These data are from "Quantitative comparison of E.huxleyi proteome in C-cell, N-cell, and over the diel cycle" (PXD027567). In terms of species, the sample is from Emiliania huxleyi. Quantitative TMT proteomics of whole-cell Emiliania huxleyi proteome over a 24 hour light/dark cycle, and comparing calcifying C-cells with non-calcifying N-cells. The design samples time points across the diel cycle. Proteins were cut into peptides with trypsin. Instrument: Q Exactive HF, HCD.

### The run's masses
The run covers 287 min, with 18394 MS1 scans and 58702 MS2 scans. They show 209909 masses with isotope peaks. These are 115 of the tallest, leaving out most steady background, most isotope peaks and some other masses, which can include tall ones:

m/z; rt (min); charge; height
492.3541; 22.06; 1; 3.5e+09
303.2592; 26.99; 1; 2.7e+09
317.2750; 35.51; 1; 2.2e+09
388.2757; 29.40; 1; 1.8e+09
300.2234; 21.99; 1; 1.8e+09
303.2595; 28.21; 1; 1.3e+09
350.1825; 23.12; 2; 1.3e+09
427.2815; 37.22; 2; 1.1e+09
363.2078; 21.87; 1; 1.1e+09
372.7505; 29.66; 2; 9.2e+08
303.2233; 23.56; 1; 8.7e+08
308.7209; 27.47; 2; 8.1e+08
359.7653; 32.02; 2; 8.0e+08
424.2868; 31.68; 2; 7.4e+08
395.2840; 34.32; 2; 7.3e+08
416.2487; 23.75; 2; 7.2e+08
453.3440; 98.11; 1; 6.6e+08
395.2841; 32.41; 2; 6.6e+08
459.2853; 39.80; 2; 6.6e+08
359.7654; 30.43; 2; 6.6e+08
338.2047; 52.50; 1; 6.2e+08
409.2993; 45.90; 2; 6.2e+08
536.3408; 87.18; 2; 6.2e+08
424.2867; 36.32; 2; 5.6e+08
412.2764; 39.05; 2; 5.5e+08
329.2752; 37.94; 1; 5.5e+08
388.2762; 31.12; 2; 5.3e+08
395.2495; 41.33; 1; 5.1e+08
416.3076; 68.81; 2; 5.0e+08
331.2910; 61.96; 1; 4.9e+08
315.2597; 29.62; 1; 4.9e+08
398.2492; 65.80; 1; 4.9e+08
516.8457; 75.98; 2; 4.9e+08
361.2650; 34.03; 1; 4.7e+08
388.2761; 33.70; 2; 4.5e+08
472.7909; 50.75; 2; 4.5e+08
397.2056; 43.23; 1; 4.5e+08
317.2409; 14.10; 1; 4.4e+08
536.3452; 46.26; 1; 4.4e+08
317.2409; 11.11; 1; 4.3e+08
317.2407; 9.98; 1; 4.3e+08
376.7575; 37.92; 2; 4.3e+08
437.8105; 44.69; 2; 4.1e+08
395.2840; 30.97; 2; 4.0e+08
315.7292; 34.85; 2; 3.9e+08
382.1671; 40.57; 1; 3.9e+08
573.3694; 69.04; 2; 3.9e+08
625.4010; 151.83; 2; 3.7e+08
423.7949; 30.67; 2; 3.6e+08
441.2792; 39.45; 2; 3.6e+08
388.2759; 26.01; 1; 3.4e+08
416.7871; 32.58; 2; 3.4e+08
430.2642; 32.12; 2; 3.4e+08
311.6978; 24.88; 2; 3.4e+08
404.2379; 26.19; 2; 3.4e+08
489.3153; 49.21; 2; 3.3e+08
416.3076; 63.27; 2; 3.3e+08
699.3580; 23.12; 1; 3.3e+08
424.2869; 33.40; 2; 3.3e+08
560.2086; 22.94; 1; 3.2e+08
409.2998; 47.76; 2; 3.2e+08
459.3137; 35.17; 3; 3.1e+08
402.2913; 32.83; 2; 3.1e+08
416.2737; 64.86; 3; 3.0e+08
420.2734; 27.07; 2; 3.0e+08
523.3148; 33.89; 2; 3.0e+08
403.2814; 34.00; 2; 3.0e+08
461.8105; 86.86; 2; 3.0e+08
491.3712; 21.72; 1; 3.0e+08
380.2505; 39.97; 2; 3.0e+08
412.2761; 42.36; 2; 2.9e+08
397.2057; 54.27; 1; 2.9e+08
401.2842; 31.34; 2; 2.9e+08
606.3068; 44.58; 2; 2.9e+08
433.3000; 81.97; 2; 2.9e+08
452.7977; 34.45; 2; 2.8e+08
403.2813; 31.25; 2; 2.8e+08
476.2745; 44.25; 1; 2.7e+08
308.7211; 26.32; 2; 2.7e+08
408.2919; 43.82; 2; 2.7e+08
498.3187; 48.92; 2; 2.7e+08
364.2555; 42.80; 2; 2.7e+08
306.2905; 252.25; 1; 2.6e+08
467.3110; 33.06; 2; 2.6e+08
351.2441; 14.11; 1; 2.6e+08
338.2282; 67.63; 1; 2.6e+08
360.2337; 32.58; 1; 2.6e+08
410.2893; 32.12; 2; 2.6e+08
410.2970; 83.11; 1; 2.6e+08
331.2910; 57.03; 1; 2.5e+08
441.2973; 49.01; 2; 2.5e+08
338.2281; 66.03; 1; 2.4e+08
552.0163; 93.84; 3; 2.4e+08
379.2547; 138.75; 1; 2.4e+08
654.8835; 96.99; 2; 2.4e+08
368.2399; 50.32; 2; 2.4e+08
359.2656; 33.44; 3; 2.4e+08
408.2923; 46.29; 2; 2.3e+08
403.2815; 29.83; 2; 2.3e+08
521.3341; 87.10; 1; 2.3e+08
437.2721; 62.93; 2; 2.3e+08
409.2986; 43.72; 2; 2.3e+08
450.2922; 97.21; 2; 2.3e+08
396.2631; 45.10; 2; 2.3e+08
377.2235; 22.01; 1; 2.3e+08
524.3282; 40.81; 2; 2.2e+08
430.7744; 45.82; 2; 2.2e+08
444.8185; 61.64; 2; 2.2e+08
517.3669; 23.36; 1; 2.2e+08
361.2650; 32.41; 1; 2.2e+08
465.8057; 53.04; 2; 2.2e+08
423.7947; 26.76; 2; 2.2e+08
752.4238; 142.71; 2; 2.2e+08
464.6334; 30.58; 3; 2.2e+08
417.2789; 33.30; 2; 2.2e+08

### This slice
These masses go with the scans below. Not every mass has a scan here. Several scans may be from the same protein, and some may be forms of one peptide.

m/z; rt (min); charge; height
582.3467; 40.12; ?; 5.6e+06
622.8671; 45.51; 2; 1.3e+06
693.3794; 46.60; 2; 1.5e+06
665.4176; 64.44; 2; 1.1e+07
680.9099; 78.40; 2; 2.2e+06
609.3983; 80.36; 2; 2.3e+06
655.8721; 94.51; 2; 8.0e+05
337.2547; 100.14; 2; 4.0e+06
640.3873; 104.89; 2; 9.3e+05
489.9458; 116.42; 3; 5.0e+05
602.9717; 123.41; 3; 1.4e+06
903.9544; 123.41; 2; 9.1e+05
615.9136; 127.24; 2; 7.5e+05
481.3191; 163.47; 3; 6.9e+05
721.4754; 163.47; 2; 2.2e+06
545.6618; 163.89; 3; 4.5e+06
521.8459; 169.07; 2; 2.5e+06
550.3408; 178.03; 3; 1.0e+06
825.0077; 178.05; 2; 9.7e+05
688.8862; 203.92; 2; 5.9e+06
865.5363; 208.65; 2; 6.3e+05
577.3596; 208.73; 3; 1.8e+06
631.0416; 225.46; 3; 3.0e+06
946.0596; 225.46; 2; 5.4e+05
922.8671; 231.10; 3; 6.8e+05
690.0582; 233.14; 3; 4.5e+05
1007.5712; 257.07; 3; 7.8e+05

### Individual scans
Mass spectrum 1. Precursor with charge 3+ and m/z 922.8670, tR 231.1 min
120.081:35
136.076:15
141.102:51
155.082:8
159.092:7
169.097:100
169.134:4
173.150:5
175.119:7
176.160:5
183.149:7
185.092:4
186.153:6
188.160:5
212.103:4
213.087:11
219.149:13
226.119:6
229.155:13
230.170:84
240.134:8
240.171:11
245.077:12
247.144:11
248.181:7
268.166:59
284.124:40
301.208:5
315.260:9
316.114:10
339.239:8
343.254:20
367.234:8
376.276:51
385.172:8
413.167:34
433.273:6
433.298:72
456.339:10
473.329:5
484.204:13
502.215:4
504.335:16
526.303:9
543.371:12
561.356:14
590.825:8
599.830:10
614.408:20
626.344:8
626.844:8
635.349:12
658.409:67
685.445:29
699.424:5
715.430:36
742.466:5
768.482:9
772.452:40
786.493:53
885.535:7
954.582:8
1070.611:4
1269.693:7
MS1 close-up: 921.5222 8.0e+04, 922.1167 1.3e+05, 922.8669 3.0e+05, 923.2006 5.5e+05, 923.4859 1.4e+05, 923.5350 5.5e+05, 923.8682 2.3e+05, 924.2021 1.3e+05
Leading candidate: [TMT6plex]-LLSAATPADEAPAVVFVLGGPGAGK[TMT6plex] (99%)
Protein: adenylate kinase (EHUX00137_LOCUS19137, A0A7S3SE03)
Interpreted peaks: imm. F = 120.081, int(PA-CO) = 141.102, int(GP) = 155.082, int(PA) = 169.097, int(GGP) = 212.103, int(VF-CO) = 219.149, int(PGA) = 226.119, whole tag = 230.170, int(APA) = 240.134, int(DE) = 245.077, int(VF) = 247.144, int(PAV) = 268.166, int(PAD) = 284.124, a1 = 315.260, int(ADE) = 316.114, b1 = 343.254, int(PAVV) = 367.234, y1 = 376.276, int(TPAD) = 385.172, int(PADE) = 413.167, y2 = 433.298, b2 = 456.339, int(PADEA) = 484.204, y3 = 504.335, b3 = 543.371, y4 = 561.356, b4 = 614.408, y5 = 658.409, b5 = 685.445, y6 = 715.430, b6-H2O = 768.482, y7 = 772.452, b6 = 786.493, y8 = 885.535, b8 = 954.582, b11 = 1269.693

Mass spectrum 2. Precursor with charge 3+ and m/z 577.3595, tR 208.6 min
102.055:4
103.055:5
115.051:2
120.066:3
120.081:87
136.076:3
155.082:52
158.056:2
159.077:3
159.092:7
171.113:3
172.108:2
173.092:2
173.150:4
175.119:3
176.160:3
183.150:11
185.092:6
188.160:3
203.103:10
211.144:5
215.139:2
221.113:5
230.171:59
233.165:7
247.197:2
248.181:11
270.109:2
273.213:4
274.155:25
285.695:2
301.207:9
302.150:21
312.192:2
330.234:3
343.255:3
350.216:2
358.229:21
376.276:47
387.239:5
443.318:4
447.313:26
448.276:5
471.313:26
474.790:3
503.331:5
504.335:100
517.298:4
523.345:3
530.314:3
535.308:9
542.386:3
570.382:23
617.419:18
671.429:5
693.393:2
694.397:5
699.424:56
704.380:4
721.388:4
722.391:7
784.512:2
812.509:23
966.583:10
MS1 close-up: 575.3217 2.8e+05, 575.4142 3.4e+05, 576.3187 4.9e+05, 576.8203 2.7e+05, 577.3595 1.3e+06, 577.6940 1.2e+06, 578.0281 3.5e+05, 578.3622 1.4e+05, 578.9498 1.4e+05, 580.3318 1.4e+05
Leading candidate: [TMT6plex]-QLVELPGFLGAK[TMT6plex] (99%)
Protein: adenylate kinase (EHUX00137_LOCUS19137, A0A7S3SE03)
Interpreted peaks: imm. E = 102.055, imm. F = 120.081, int(PG) = 155.082, int(LG) = 171.113, int(LP-CO) = 183.150, int(LP) = 211.144, whole tag = 230.171, int(PGF) = 302.150, a1 = 330.234, b1 = 358.229, y1 = 376.276, a2 = 443.318, y2 = 447.313, b2 = 471.313, y3 = 504.335, a3 = 542.386, b3 = 570.382, y4 = 617.419, a4 = 671.429, b4 = 699.424, a5 = 784.512, b5 = 812.509, b7 = 966.583

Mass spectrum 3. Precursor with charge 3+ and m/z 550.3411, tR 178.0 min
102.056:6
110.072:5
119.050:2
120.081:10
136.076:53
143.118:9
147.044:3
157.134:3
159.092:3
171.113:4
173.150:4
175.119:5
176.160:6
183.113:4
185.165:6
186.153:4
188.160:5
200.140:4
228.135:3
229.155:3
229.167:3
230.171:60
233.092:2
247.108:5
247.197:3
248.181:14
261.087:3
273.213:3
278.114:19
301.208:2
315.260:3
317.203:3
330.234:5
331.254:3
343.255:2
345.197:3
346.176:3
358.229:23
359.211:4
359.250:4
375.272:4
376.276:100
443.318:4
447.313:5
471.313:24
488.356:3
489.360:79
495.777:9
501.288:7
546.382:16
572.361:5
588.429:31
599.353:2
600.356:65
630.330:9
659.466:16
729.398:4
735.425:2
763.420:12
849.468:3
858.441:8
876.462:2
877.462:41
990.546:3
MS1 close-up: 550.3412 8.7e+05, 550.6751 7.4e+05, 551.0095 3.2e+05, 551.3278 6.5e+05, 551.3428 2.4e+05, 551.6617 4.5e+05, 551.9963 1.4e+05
Leading candidate: [TMT6plex]-QLEYNLAVLK[TMT6plex] (99%)
Protein: Uncharacterized protein (EHUX00137_LOCUS20278, A0A7S3WF28)
Interpreted peaks: imm. E = 102.056, imm. Y = 136.076, int(AV-CO) = 143.118, int(AV) = 171.113, int(NL-CO) = 200.140, int(NL) = 228.135, whole tag = 230.171, int(YN) = 278.114, y4^2+ = 330.234, b1 = 358.229, y1-NH3 = 359.250, y1 = 376.276, a2 = 443.318, b2 = 471.313, y2 = 489.360, a3 = 572.361, y3 = 588.429, b3 = 600.356, y4 = 659.466, a4 = 735.425, b4 = 763.420, a5 = 849.468, b5 = 877.462, b6 = 990.546

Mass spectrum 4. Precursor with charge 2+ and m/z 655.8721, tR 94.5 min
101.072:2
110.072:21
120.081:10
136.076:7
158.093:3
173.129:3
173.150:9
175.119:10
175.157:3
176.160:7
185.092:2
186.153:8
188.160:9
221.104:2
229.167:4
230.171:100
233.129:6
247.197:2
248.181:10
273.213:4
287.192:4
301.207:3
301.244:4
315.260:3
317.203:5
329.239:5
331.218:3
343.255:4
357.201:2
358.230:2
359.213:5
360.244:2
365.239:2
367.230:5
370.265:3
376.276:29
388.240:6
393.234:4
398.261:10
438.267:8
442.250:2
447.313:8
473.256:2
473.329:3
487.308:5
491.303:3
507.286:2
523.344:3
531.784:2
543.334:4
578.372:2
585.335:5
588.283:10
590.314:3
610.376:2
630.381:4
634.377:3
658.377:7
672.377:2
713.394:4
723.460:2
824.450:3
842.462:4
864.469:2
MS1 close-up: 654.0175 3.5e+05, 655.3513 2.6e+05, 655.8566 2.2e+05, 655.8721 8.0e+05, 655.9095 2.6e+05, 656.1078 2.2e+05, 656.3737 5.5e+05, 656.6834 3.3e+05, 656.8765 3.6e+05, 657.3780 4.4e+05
Leading candidate: [TMT6plex]-GGEDLSFK[TMT6plex] (85%)
Protein: Methyltransferase domain-containing protein (EMIHUDRAFT_240252, R1EHR3)
Interpreted peaks: imm. F = 120.081, whole tag = 230.171, b1 = 287.192, y1 = 376.276, b3 = 473.256, y2 = 523.344, b4 = 588.283, y3 = 610.376, y4 = 723.460

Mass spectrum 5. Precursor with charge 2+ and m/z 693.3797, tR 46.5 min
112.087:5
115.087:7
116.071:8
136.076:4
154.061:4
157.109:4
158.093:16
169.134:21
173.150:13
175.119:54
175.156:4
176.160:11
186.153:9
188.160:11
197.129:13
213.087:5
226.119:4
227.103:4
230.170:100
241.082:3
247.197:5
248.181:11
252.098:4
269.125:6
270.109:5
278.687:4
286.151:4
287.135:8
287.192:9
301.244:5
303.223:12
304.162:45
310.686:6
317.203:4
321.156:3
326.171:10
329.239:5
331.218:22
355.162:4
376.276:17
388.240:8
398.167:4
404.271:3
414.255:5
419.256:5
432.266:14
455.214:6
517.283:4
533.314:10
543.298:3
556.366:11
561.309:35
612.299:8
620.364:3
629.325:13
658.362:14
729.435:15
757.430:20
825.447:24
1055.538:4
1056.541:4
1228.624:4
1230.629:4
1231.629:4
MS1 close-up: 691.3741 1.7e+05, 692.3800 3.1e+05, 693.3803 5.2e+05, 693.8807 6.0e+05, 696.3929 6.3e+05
Leading candidate: [TMT6plex]-TTEPVPVEER (99%)
Protein: Vacuolar protein sorting protein 31B (VPS31B, R1FRW3)
Interpreted peaks: imm. R-NH3 = 112.087, y1-H2O = 157.109, y1-NH3 = 158.093, int(PV-CO) = 169.134, y1 = 175.119, int(PV) = 197.129, int(EP) = 227.103, whole tag = 230.170, y2-H2O = 286.151, y2-NH3 = 287.135, a1 = 303.223, y2 = 304.162, int(EPV) = 326.171, b1 = 331.218, a2 = 404.271, b2-H2O = 414.255, b2 = 432.266, int(PVEE) = 455.214, a3 = 533.314, b3-H2O = 543.298, b3 = 561.309, y5-NH3 = 612.299, y5 = 629.325, b4 = 658.362, a5 = 729.435, b5 = 757.430, y7 = 825.447, y9 = 1055.538, y9 13C = 1056.541

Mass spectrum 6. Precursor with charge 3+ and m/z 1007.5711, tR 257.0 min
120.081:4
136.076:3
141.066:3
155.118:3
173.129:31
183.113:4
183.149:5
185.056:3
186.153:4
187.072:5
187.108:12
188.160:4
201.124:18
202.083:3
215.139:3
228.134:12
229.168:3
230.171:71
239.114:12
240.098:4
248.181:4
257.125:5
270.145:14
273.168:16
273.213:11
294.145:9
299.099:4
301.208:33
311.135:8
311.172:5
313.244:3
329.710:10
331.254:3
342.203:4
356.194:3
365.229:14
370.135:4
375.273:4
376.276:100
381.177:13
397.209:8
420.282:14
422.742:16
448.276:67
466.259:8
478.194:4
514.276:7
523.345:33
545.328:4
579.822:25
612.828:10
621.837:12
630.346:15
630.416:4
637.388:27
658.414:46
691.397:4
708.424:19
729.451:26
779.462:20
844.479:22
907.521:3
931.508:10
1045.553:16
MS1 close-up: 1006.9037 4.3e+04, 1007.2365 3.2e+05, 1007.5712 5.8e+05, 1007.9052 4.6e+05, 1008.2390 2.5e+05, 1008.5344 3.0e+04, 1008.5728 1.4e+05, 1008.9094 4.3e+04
Leading candidate: [TMT6plex]-AFPLADSNLTVSILDVVQQAANFK[TMT6plex] as its M+1 isotope (99%)
Protein: H/ACA ribonucleoprotein complex subunit 2 (EMIHUDRAFT_310487, R1E2G9)
Interpreted peaks: imm. F = 120.081, int(TV-CO) = 173.129, int(TV-H2O) = 183.113, int(AD) = 187.072, int(VS) = 187.108, int(TV) = 201.124, int(SN) = 202.083, int(LT) = 215.139, int(NL) = 228.134, whole tag = 230.171, int(QQ) = 257.125, a1 = 273.213, b1 = 301.208, int(ILD) = 342.203, int(VQQ) = 356.194, y1 = 376.276, int(PLAD) = 397.209, a2 = 420.282, b2 = 448.276, y2 = 523.345, b3 = 545.328, a4 = 630.416, y3 = 637.388, b4 = 658.414, y4-NH3 = 691.397, y4 = 708.424, b5 = 729.451, y5 = 779.462, b6 = 844.479, y6 = 907.521, b7 = 931.508, b8 = 1045.553

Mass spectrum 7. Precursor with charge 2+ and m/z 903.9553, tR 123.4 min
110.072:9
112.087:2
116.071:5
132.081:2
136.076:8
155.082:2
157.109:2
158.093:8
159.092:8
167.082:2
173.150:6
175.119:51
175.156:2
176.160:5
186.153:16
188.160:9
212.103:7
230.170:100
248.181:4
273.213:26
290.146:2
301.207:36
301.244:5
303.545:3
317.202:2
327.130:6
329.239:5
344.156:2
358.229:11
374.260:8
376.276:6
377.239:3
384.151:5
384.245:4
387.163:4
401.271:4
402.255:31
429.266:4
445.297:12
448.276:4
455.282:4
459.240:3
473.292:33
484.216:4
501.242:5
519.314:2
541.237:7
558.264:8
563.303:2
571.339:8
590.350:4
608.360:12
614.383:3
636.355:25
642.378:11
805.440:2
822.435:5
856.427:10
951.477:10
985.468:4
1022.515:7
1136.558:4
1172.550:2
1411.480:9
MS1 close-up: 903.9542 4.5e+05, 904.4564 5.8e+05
Leading candidate: [TMT6plex]-ATAYWEANIGPNDR (99%)
Protein: Arf-GAP domain-containing protein (EMIHUDRAFT_631906, R1FCT0)
Interpreted peaks: imm. R-NH3 = 112.087, imm. Y = 136.076, int(GP) = 155.082, y1-H2O = 157.109, y1-NH3 = 158.093, imm. W = 159.092, y1 = 175.119, int(PN) = 212.103, whole tag = 230.170, a1 = 273.213, y2 = 290.146, b1 = 301.207, int(PND) = 327.130, a2 = 374.260, int(GPND) = 384.151, b2-H2O = 384.245, y3-NH3 = 387.163, b2 = 402.255, a3 = 445.297, b3-H2O = 455.282, b3 = 473.292, y4-NH3 = 484.216, y4 = 501.242, y5-NH3 = 541.237, y5 = 558.264, a4 = 608.360, b4 = 636.355, b5 = 822.435, y8 = 856.427, b6 = 951.477, y9 = 985.468, b7 = 1022.515, b8 = 1136.558

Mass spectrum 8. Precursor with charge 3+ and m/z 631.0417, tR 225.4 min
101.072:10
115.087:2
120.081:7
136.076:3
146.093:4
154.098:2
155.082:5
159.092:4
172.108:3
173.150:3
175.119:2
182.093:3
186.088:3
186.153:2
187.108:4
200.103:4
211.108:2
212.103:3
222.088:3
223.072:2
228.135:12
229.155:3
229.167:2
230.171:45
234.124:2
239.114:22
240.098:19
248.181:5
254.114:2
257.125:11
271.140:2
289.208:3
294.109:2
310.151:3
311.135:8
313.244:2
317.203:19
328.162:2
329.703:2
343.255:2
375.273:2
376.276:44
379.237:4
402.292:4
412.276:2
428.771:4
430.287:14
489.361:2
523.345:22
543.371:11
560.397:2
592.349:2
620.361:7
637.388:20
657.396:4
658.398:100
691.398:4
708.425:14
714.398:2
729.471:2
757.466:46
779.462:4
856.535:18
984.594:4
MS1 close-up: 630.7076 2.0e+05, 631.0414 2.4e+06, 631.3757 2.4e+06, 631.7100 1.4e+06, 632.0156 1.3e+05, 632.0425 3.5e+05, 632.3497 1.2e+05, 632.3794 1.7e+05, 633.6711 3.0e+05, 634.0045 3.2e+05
Leading candidate: [TMT6plex]-SILDVVQQAANFK[TMT6plex] (99%)
Protein: H/ACA ribonucleoprotein complex subunit 2 (EMIHUDRAFT_310487, R1E2G9)
Interpreted peaks: imm. Q = 101.072, imm. F = 120.081, int(QA-CO) = 172.108, int(AN) = 186.088, int(QA) = 200.103, int(VQ) = 228.135, whole tag = 230.171, int(QQ) = 257.125, int(QAA) = 271.140, a1 = 289.208, b1 = 317.203, int(QQA) = 328.162, y1 = 376.276, a2 = 402.292, b2-H2O = 412.276, b2 = 430.287, y2 = 523.345, b3 = 543.371, y3-NH3 = 620.361, y3 = 637.388, b4 = 658.398, y4-NH3 = 691.398, y4 = 708.425, a5 = 729.471, b5 = 757.466, y5 = 779.462, b6 = 856.535, b7 = 984.594

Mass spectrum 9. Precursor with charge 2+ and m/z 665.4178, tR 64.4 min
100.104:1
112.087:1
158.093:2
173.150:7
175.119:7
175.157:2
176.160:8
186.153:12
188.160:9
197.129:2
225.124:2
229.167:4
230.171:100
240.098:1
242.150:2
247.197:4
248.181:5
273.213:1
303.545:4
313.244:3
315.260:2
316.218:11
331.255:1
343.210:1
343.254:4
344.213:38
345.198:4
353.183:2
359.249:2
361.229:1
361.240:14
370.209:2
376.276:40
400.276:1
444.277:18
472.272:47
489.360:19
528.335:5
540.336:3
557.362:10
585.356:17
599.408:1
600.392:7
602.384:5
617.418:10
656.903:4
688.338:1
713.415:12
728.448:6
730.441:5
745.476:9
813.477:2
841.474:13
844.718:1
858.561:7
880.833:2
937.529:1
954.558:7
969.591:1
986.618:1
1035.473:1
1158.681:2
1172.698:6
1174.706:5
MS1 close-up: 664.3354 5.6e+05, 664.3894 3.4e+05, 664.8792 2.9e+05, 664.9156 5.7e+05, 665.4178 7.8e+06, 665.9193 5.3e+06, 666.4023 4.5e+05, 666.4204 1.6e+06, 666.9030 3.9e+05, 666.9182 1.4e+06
Leading candidate: [TMT6plex]-NQIQQLK[TMT6plex] (99%)
Protein: H/ACA ribonucleoprotein complex subunit 2 (EMIHUDRAFT_310487, R1E2G9)
Interpreted peaks: whole tag = 230.171, int(QI) = 242.150, a1 = 316.218, b1 = 344.213, y1-NH3 = 359.249, int(QIQ) = 370.209, y1 = 376.276, a2 = 444.277, b2 = 472.272, y2 = 489.360, a3 = 557.362, b3 = 585.356, y3-H2O = 599.408, y3-NH3 = 600.392, y3 = 617.418, parent-NH3^2+ = 656.903, b4 = 713.415, y4-NH3 = 728.448, y4 = 745.476, a5 = 813.477, b5 = 841.474, y5 = 858.561, b6-NH3 = 937.529, b6 = 954.558, y6-NH3 = 969.591, y6 = 986.618

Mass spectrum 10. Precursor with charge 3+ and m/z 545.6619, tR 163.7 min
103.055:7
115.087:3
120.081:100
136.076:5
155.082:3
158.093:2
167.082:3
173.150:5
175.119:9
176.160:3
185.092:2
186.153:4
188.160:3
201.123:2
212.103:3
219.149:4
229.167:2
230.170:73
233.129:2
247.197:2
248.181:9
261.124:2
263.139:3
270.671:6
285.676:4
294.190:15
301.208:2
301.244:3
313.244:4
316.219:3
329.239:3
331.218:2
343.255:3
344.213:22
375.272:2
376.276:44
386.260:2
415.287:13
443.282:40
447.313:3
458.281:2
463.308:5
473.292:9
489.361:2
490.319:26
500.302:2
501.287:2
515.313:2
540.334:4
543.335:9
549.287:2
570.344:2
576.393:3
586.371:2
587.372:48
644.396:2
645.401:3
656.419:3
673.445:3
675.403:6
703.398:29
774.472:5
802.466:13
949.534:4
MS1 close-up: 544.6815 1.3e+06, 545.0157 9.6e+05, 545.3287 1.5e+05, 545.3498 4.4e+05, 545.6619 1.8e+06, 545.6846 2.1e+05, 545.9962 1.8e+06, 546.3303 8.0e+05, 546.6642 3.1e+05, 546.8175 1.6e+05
Leading candidate: [TMT6plex]-NVPYVFVPNK[TMT6plex] (99%)
Protein: H/ACA ribonucleoprotein complex subunit 2 (EMIHUDRAFT_310487, R1E2G9)
Interpreted peaks: imm. F = 120.081, imm. Y = 136.076, int(PN) = 212.103, whole tag = 230.170, int(PY-CO) = 233.129, int(PY) = 261.124, int(YV) = 263.139, y3-NH3^2+ = 285.676, y3^2+ = 294.190, a1 = 316.219, b1 = 344.213, y1 = 376.276, a2 = 415.287, b2 = 443.282, y6-NH3^2+ = 458.281, y2-NH3 = 473.292, y2 = 490.319, b3 = 540.334, y3-NH3 = 570.344, y3 = 587.372, a4 = 675.403, b4 = 703.398, a5 = 774.472, b5 = 802.466, b6 = 949.534

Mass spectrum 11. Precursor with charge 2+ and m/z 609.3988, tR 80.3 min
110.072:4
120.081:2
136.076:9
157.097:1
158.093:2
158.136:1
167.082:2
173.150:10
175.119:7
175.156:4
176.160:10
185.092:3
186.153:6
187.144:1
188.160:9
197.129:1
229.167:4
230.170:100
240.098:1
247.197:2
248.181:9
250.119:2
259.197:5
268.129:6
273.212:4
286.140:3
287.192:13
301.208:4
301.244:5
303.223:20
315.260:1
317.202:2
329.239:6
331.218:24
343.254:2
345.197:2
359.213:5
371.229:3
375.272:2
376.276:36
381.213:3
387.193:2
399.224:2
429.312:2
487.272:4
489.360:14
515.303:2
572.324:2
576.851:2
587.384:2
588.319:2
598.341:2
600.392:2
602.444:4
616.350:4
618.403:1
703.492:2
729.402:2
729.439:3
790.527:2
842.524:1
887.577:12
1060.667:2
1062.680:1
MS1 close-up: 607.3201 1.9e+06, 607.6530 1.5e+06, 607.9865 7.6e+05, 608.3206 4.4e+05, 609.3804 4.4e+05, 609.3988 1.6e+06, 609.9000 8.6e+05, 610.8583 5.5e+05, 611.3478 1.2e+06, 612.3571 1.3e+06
Leading candidate: [TMT6plex]-TPSTIIK[TMT6plex] (90%)
Protein: Uncharacterized protein (EHUX00137_LOCUS18399, A0A7S3SD87)
Interpreted peaks: whole tag = 230.170, int(PST-H2O) = 268.129, int(PST) = 286.140, a1 = 303.223, b1 = 331.218, y1 = 376.276, int(PSTI) = 399.224, y2 = 489.360, b3 = 515.303, b4-H2O = 598.341, parent-H2O^2+ = 600.392, y3 = 602.444, b4 = 616.350, y4 = 703.492, b5 = 729.439, y5 = 790.527, b6 = 842.524, y6 = 887.577

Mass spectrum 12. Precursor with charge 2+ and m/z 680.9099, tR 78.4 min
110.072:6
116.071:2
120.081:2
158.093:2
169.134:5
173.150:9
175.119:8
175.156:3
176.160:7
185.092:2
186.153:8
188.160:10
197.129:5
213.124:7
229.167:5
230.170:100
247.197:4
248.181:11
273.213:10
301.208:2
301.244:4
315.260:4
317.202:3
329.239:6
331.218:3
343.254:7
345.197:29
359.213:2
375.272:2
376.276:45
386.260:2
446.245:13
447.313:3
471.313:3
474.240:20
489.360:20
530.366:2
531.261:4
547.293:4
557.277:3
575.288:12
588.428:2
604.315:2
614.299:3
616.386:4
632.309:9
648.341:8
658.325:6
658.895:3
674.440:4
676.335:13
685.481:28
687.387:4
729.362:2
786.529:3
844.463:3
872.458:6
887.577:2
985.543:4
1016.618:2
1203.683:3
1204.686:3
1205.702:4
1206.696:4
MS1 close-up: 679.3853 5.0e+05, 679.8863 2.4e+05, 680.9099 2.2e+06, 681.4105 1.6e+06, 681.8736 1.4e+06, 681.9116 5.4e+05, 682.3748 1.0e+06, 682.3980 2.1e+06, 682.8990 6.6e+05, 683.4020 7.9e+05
Leading candidate: [TMT6plex]-DETTPVLK[TMT6plex] (99%)
Protein: adenylate kinase (EHUX00137_LOCUS19137, A0A7S3SE03)
Interpreted peaks: int(PV-CO) = 169.134, int(PV) = 197.129, whole tag = 230.170, a1 = 317.202, b1 = 345.197, y1 = 376.276, a2 = 446.245, b2 = 474.240, y2 = 489.360, a3 = 547.293, b3-H2O = 557.277, b3 = 575.288, y3 = 588.428, a4 = 648.341, b4-H2O = 658.325, b4 = 676.335, y4 = 685.481, y5 = 786.529, a6 = 844.463, b6 = 872.458, y6 = 887.577, b7 = 985.543, y7 = 1016.618

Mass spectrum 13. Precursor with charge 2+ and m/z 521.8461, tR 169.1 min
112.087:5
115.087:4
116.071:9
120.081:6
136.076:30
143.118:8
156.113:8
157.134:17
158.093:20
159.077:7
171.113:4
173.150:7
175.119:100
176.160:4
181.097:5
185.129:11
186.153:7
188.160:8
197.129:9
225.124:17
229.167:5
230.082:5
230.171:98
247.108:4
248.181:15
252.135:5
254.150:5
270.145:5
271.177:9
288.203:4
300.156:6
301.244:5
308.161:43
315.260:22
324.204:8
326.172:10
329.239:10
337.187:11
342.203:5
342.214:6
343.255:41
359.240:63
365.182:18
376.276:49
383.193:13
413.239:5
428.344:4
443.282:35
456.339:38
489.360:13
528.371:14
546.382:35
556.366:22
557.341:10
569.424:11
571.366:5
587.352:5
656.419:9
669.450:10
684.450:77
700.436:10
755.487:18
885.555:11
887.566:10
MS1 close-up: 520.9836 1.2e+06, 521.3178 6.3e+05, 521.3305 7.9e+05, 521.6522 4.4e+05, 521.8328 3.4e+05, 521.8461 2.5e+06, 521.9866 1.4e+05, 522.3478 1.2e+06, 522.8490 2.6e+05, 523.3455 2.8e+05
Leading candidate: [TMT6plex]-LLLDAIR (95%)
Protein: adenylate kinase (EHUX00137_LOCUS19137, A0A7S3SE03)
Interpreted peaks: imm. R-NH3 = 112.087, y1-NH3 = 158.093, y1 = 175.119, whole tag = 230.171, y2-NH3 = 271.177, y2 = 288.203, int(LDA) = 300.156, a1 = 315.260, int(LLD) = 342.203, y3-NH3 = 342.214, b1 = 343.255, y3 = 359.240, int(LLDA) = 413.239, a2 = 428.344, b2 = 456.339, b3 = 569.424, y5 = 587.352, b4 = 684.450, y6 = 700.436, b5 = 755.487

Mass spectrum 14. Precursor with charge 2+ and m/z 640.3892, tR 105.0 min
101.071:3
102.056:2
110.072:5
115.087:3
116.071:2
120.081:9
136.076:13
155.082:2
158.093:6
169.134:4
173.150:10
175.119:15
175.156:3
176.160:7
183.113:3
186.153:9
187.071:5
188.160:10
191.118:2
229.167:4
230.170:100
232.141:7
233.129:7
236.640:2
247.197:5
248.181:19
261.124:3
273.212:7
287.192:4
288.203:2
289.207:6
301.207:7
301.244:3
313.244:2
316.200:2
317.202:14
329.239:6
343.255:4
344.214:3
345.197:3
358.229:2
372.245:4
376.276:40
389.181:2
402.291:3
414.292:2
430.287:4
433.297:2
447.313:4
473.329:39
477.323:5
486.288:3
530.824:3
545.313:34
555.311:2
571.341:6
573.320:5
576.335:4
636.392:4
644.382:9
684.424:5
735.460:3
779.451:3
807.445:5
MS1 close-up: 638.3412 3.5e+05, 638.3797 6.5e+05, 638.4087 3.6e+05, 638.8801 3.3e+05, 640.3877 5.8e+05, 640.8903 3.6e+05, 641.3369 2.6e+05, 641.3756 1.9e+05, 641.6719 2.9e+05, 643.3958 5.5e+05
Leading candidate: [TMT6plex]-SLDVYPK[TMT6plex] (85%)
Protein: Endoplasmic reticulum-Golgi intermediate compartment protein 3 (EMIHUDRAFT_418794, R1EXL7)
Interpreted peaks: imm. Y = 136.076, whole tag = 230.170, a1 = 289.207, b1 = 317.202, y1 = 376.276, a2 = 402.291, b2 = 430.287, y2 = 473.329, b3 = 545.313, y3 = 636.392, b4 = 644.382, y4 = 735.460, a5 = 779.451, b5 = 807.445

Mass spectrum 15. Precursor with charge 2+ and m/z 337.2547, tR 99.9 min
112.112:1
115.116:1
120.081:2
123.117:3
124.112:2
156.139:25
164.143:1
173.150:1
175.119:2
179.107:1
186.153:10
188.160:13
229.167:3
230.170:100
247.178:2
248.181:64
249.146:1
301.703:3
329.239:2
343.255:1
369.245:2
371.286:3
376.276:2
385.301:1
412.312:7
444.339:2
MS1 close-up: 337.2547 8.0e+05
Leading candidate: no peptide assigned

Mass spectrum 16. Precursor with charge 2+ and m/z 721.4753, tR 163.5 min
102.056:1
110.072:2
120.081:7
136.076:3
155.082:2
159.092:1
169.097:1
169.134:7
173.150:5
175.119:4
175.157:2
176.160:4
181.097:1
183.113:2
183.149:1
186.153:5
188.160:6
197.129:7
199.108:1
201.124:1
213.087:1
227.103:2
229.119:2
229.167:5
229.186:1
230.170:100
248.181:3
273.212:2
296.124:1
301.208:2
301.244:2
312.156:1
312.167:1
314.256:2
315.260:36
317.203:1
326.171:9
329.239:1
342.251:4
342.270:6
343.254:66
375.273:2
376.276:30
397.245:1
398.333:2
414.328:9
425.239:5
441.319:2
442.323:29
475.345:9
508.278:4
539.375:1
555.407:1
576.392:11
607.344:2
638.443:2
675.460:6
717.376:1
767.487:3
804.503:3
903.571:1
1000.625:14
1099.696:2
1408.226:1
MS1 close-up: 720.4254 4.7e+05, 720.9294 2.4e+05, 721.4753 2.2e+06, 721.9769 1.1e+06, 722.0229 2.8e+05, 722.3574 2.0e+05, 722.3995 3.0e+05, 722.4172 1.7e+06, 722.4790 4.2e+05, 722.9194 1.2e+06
Leading candidate: [TMT6plex]-IVPVEVTVK[TMT6plex] (99%)
Protein: adenylate kinase (EHUX00137_LOCUS19137, A0A7S3SE03)
Interpreted peaks: imm. E = 102.056, int(VP-CO) = 169.134, int(VT-H2O) = 183.113, int(VP) = 197.129, int(VT) = 201.124, int(VE) = 229.119, whole tag = 230.170, a1 = 315.260, int(PVE) = 326.171, b1 = 343.254, y1 = 376.276, a2 = 414.328, int(VPVE) = 425.239, b2 = 442.323, y2 = 475.345, b3 = 539.375, y3 = 576.392, b4 = 638.443, y4 = 675.460, b5 = 767.487, y5 = 804.503, y6 = 903.571, y7 = 1000.625, y8 = 1099.696

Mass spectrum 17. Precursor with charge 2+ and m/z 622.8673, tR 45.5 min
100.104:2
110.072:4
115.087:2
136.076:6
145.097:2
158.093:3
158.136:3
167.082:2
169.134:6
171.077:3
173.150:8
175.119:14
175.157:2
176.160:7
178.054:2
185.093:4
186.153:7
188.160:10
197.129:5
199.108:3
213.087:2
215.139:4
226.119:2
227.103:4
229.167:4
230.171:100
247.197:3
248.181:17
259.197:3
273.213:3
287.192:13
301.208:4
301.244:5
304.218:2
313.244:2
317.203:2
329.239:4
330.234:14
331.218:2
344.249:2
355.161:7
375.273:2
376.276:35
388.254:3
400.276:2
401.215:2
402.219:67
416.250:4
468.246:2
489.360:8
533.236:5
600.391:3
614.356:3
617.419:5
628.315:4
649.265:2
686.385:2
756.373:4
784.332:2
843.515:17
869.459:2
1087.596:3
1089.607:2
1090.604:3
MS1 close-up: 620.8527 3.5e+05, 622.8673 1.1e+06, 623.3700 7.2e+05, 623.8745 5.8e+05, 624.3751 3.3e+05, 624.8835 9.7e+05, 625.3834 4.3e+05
Leading candidate: [TMT6plex]-GDPEQIK[TMT6plex] (98%)
Protein: Vacuolar protein sorting protein 31B (VPS31B, R1FRW3)
Interpreted peaks: whole tag = 230.171, a1 = 259.197, b1 = 287.192, int(PEQ) = 355.161, y1 = 376.276, b2 = 402.219, int(PEQI) = 468.246, y2 = 489.360, y3-NH3 = 600.391, parent-NH3^2+ = 614.356, y3 = 617.419, b4 = 628.315, b5 = 756.373, y5 = 843.515, b6 = 869.459

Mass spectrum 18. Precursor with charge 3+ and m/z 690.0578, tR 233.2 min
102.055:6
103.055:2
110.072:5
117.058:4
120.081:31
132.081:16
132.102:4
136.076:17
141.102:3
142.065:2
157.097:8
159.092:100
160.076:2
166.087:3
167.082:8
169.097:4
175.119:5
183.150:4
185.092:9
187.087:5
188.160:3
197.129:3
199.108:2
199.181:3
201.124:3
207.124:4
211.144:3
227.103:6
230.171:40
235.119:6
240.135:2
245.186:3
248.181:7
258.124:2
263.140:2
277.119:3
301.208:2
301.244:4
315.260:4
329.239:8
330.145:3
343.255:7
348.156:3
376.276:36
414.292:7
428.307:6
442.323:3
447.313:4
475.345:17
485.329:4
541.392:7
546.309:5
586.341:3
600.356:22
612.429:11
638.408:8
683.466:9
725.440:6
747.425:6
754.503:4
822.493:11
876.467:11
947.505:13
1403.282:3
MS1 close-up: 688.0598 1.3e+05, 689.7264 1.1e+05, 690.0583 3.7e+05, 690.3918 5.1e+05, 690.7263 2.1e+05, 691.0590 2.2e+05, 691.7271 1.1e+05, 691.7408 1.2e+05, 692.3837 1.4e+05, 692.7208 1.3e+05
Leading candidate: [TMT6plex]-LAADFEAWLPSYVK[TMT6plex] (99%)
Protein: adenylate kinase (EHUX00137_LOCUS19137, A0A7S3SE03)
Interpreted peaks: imm. E = 102.055, imm. F = 120.081, imm. Y = 136.076, int(PS-CO) = 157.097, imm. W = 159.092, int(PS-H2O) = 167.082, int(LP-CO) = 183.150, int(PS) = 185.092, int(LP) = 211.144, whole tag = 230.171, int(AW) = 258.124, int(YV) = 263.140, int(FE) = 277.119, a1 = 315.260, int(FEA-H2O) = 330.145, b1 = 343.255, int(FEA) = 348.156, y1 = 376.276, b2 = 414.292, y2 = 475.345, b3 = 485.329, b4 = 600.356, y3 = 638.408, y4 = 725.440, b5 = 747.425, y5 = 822.493, b6 = 876.467, b7 = 947.505

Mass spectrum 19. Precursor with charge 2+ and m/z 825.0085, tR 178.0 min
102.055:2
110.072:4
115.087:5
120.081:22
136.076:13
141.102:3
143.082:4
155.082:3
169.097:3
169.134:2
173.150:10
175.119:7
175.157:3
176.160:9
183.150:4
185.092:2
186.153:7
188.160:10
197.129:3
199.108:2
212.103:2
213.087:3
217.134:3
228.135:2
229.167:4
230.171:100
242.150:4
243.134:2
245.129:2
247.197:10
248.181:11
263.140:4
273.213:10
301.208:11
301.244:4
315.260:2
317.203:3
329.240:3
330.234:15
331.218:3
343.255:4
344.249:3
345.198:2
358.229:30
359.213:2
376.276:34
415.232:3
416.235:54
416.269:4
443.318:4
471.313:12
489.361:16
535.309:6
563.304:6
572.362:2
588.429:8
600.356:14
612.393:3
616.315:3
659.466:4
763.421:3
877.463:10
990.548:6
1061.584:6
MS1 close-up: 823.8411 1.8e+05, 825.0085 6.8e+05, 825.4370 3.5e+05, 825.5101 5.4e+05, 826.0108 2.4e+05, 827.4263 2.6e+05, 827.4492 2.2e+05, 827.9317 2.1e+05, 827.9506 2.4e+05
The same neutral mass as scan 3, in a different charge state and at about the same time. Shared peaks include that scan's b3, b4, b5, b6, y1, y2, y3 and y4.
Leading candidate: [TMT6plex]-QLEYNLAVLK[TMT6plex] (99%)
Protein: Uncharacterized protein (EHUX00137_LOCUS20278, A0A7S3WF28)
Interpreted peaks: imm. E = 102.055, imm. Y = 136.076, whole tag = 230.171, a1 = 330.234, b1 = 358.229, y1 = 376.276, a2 = 443.318, b2 = 471.313, y2 = 489.361, a3 = 572.362, y3 = 588.429, b3 = 600.356, y4 = 659.466, b4 = 763.421, b5 = 877.463, b6 = 990.548, b7 = 1061.584

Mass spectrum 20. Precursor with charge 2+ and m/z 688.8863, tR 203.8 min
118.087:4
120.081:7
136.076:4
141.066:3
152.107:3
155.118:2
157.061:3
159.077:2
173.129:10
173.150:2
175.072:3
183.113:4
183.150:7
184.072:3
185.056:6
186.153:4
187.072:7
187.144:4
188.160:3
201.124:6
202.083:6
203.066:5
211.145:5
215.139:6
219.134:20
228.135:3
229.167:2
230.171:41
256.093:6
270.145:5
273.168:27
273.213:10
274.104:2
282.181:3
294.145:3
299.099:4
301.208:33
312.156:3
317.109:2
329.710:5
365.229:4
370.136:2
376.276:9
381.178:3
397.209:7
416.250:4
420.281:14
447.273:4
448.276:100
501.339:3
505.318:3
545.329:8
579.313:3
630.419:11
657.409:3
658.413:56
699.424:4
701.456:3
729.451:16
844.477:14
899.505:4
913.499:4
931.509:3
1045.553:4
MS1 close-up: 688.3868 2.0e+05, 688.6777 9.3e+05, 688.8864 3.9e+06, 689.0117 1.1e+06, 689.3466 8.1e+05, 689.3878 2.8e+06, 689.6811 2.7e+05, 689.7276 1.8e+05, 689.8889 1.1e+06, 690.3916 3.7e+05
Leading candidate: [TMT6plex]-AFPLADSNLTV (99%)
Protein: H/ACA ribonucleoprotein complex subunit 2 (EMIHUDRAFT_310487, R1E2G9)
Interpreted peaks: y1 = 118.087, imm. F = 120.081, int(AD-CO) = 159.077, int(DS-CO) = 175.072, int(PL-CO) = 183.150, int(SN-H2O) = 184.072, int(DS-H2O) = 185.056, int(AD) = 187.072, int(LT-CO) = 187.144, y2-H2O = 201.124, int(SN) = 202.083, int(DS) = 203.066, int(PL) = 211.145, int(LT) = 215.139, y2 = 219.134, int(NL) = 228.135, whole tag = 230.171, int(ADS-H2O) = 256.093, a1 = 273.213, int(ADS) = 274.104, int(PLA) = 282.181, int(DSN-H2O) = 299.099, b1 = 301.208, int(DSN) = 317.109, int(PLAD) = 397.209, a2 = 420.281, b2 = 448.276, b3 = 545.329, a4 = 630.419, b4 = 658.413, a5 = 701.456, b5 = 729.451, b6 = 844.477, b7-H2O = 913.499, b7 = 931.509, b8 = 1045.553

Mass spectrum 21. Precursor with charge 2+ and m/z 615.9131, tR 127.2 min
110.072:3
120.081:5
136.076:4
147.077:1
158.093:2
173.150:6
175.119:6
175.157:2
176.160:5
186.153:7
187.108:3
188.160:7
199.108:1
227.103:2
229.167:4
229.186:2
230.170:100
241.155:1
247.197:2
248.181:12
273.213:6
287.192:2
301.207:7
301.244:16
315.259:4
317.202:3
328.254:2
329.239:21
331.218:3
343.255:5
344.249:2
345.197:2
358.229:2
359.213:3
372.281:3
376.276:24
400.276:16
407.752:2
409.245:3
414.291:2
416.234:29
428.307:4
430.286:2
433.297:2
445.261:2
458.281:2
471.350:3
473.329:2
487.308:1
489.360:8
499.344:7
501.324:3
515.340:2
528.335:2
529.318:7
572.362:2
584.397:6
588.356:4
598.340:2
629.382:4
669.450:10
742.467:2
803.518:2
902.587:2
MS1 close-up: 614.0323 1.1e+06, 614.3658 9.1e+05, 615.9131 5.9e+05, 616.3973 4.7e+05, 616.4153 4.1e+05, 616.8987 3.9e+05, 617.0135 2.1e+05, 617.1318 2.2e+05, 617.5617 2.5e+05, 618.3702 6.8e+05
Leading candidate: [TMT6plex]-VVSNILK[TMT6plex] (45%); else [TMT6plex]-VVSNIIK[TMT6plex] (45%)
Protein: Endoplasmic reticulum-Golgi intermediate compartment protein 3 (EMIHUDRAFT_418794, R1EXL7)
Interpreted peaks (first sequence): whole tag = 230.170, a1 = 301.244, b1 = 329.239, y1 = 376.276, b2 = 428.307, y2-H2O = 471.350, y2 = 489.360, b3 = 515.340, b4 = 629.382, b5 = 742.467, y5 = 803.518, y6 = 902.587

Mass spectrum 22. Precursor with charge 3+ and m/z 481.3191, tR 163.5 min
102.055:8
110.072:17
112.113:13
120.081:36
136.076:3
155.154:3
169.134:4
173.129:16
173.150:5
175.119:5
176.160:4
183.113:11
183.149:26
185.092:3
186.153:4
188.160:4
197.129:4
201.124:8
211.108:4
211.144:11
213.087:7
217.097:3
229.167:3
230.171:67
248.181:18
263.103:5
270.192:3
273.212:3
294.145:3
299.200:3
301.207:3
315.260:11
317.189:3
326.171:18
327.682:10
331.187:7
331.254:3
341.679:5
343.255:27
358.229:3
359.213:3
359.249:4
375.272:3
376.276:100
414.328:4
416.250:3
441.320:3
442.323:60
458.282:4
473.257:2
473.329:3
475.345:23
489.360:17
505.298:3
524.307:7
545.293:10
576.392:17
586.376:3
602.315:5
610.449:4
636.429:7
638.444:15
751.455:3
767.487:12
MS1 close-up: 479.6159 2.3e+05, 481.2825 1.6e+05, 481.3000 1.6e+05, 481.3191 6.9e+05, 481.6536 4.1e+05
Same neutral mass as scan 16, in a different charge state and at about the same time. Shared peaks include that scan's b1, b2, b4, b5, y1, y2 and y3.
Leading candidate: [TMT6plex]-IVPVEVTVK[TMT6plex] (99%)
Protein: adenylate kinase (EHUX00137_LOCUS19137, A0A7S3SE03)
Interpreted peaks: imm. E = 102.055, whole tag = 230.171, a1 = 315.260, int(PVE) = 326.171, b1 = 343.255, y1-NH3 = 359.249, y1 = 376.276, a2 = 414.328, b2 = 442.323, y2 = 475.345, y3 = 576.392, a4 = 610.449, b4 = 638.444, b5 = 767.487

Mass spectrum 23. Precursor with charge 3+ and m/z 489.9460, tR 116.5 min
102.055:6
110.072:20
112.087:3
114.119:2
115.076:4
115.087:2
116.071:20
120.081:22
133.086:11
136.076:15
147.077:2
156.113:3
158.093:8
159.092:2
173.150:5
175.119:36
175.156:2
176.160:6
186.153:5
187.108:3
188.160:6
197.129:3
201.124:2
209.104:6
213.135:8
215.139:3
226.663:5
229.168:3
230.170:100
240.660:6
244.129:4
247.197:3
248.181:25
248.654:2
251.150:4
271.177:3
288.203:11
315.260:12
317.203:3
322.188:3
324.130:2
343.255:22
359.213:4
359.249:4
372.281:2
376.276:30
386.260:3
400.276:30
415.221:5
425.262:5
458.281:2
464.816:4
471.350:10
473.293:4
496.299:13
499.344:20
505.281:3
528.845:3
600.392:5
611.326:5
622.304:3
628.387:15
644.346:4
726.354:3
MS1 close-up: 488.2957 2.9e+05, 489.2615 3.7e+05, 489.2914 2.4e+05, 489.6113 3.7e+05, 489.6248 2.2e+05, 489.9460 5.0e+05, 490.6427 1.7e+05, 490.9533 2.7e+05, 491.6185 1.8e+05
Leading candidate: [TMT6plex]-IGVELDDAHLR as its M+1 isotope (99%)
Protein: Endoplasmic reticulum-Golgi intermediate compartment protein 3 (EMIHUDRAFT_418794, R1EXL7)
Interpreted peaks: imm. E = 102.055, imm. H = 110.072, imm. R-NH3 = 112.087, y1-NH3 = 158.093, y1 = 175.119, y3^2+ = 213.135, whole tag = 230.170, y4^2+ = 248.654, y2-NH3 = 271.177, y2 = 288.203, a1 = 315.260, int(AHL) = 322.188, int(DAH) = 324.130, b1 = 343.255, a2 = 372.281, b2 = 400.276, y3 = 425.262, a3 = 471.350, y4 = 496.299, b3 = 499.344, a4 = 600.392, y5 = 611.326, b4 = 628.387, y6 = 726.354

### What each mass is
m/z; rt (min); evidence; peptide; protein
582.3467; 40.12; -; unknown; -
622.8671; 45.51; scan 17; [TMT6plex]-GDPEQIK[TMT6plex]; VPS31B
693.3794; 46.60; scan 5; [TMT6plex]-TTEPVPVEER; VPS31B
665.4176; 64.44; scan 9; [TMT6plex]-NQIQQLK[TMT6plex]; H/ACA ribonucleoprotein complex subunit 2 (R1E2G9)
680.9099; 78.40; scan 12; [TMT6plex]-DETTPVLK[TMT6plex]; adenylate kinase (A0A7S3SE03)
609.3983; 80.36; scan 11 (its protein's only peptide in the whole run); [TMT6plex]-TPSTIIK[TMT6plex]; Uncharacterized protein (A0A7S3SD87) (rests on one peptide)
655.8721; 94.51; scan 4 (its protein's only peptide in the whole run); [TMT6plex]-GGEDLSFK[TMT6plex]; Methyltransferase domain-containing protein (R1EHR3) (rests on one peptide)
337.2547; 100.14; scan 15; unknown; -
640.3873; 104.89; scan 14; [TMT6plex]-SLDVYPK[TMT6plex]; Endoplasmic reticulum-Golgi intermediate compartment protein 3 (R1EXL7)
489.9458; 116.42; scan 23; [TMT6plex]-IGVELDDAHLR as its M+1 isotope; Endoplasmic reticulum-Golgi intermediate compartment protein 3 (R1EXL7)
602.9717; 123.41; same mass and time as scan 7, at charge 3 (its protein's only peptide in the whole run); [TMT6plex]-ATAYWEANIGPNDR; Arf-GAP domain-containing protein (R1FCT0) (rests on one peptide)
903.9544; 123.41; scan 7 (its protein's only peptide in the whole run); [TMT6plex]-ATAYWEANIGPNDR; Arf-GAP domain-containing protein (R1FCT0) (rests on one peptide)
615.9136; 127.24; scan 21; [TMT6plex]-VVSNILK[TMT6plex] (I or L uncertain); Endoplasmic reticulum-Golgi intermediate compartment protein 3 (R1EXL7)
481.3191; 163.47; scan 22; [TMT6plex]-IVPVEVTVK[TMT6plex]; adenylate kinase (A0A7S3SE03)
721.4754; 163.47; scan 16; [TMT6plex]-IVPVEVTVK[TMT6plex]; adenylate kinase (A0A7S3SE03)
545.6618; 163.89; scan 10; [TMT6plex]-NVPYVFVPNK[TMT6plex]; H/ACA ribonucleoprotein complex subunit 2 (R1E2G9)
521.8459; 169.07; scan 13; [TMT6plex]-LLLDAIR; adenylate kinase (A0A7S3SE03)
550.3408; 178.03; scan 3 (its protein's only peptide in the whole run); [TMT6plex]-QLEYNLAVLK[TMT6plex]; Uncharacterized protein (A0A7S3WF28) (rests on one peptide)
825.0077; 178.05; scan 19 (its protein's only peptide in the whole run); [TMT6plex]-QLEYNLAVLK[TMT6plex]; Uncharacterized protein (A0A7S3WF28) (rests on one peptide)
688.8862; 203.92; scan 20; [TMT6plex]-AFPLADSNLTV; H/ACA ribonucleoprotein complex subunit 2 (R1E2G9)
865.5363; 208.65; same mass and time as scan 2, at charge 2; [TMT6plex]-QLVELPGFLGAK[TMT6plex]; adenylate kinase (A0A7S3SE03)
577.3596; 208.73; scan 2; [TMT6plex]-QLVELPGFLGAK[TMT6plex]; adenylate kinase (A0A7S3SE03)
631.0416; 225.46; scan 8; [TMT6plex]-SILDVVQQAANFK[TMT6plex]; H/ACA ribonucleoprotein complex subunit 2 (R1E2G9)
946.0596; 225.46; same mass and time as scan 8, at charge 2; [TMT6plex]-SILDVVQQAANFK[TMT6plex]; H/ACA ribonucleoprotein complex subunit 2 (R1E2G9)
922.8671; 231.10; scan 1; [TMT6plex]-LLSAATPADEAPAVVFVLGGPGAGK[TMT6plex]; adenylate kinase (A0A7S3SE03)
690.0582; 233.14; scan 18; [TMT6plex]-LAADFEAWLPSYVK[TMT6plex]; adenylate kinase (A0A7S3SE03)
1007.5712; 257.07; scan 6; [TMT6plex]-AFPLADSNLTVSILDVVQQAANFK[TMT6plex] as its M+1 isotope; H/ACA ribonucleoprotein complex subunit 2 (R1E2G9)

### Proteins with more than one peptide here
- Scans 1, 2, 12, 13, 16, 18 and 22: 6 peptides of adenylate kinase (EHUX00137_LOCUS19137, A0A7S3SE03). These scans cover residues 71-121, 166-181 and 256-263 of its 438 residues.
- Scans 5 and 17: 2 peptides of Vacuolar protein sorting protein 31B (VPS31B, R1FRW3). These scans cover residues 8-17 and 133-139 of its 448 residues.
- Scans 6, 8, 9, 10 and 20: 5 peptides of H/ACA ribonucleoprotein complex subunit 2 (EMIHUDRAFT_310487, R1E2G9). These scans cover residues 9-32, 74-83 and 121-127 of its 135 residues.
- Scans 14, 21 and 23: 3 peptides of Endoplasmic reticulum-Golgi intermediate compartment protein 3 (EMIHUDRAFT_418794, R1EXL7). These scans cover residues 41-47, 131-137 and 147-157 of its 406 residues.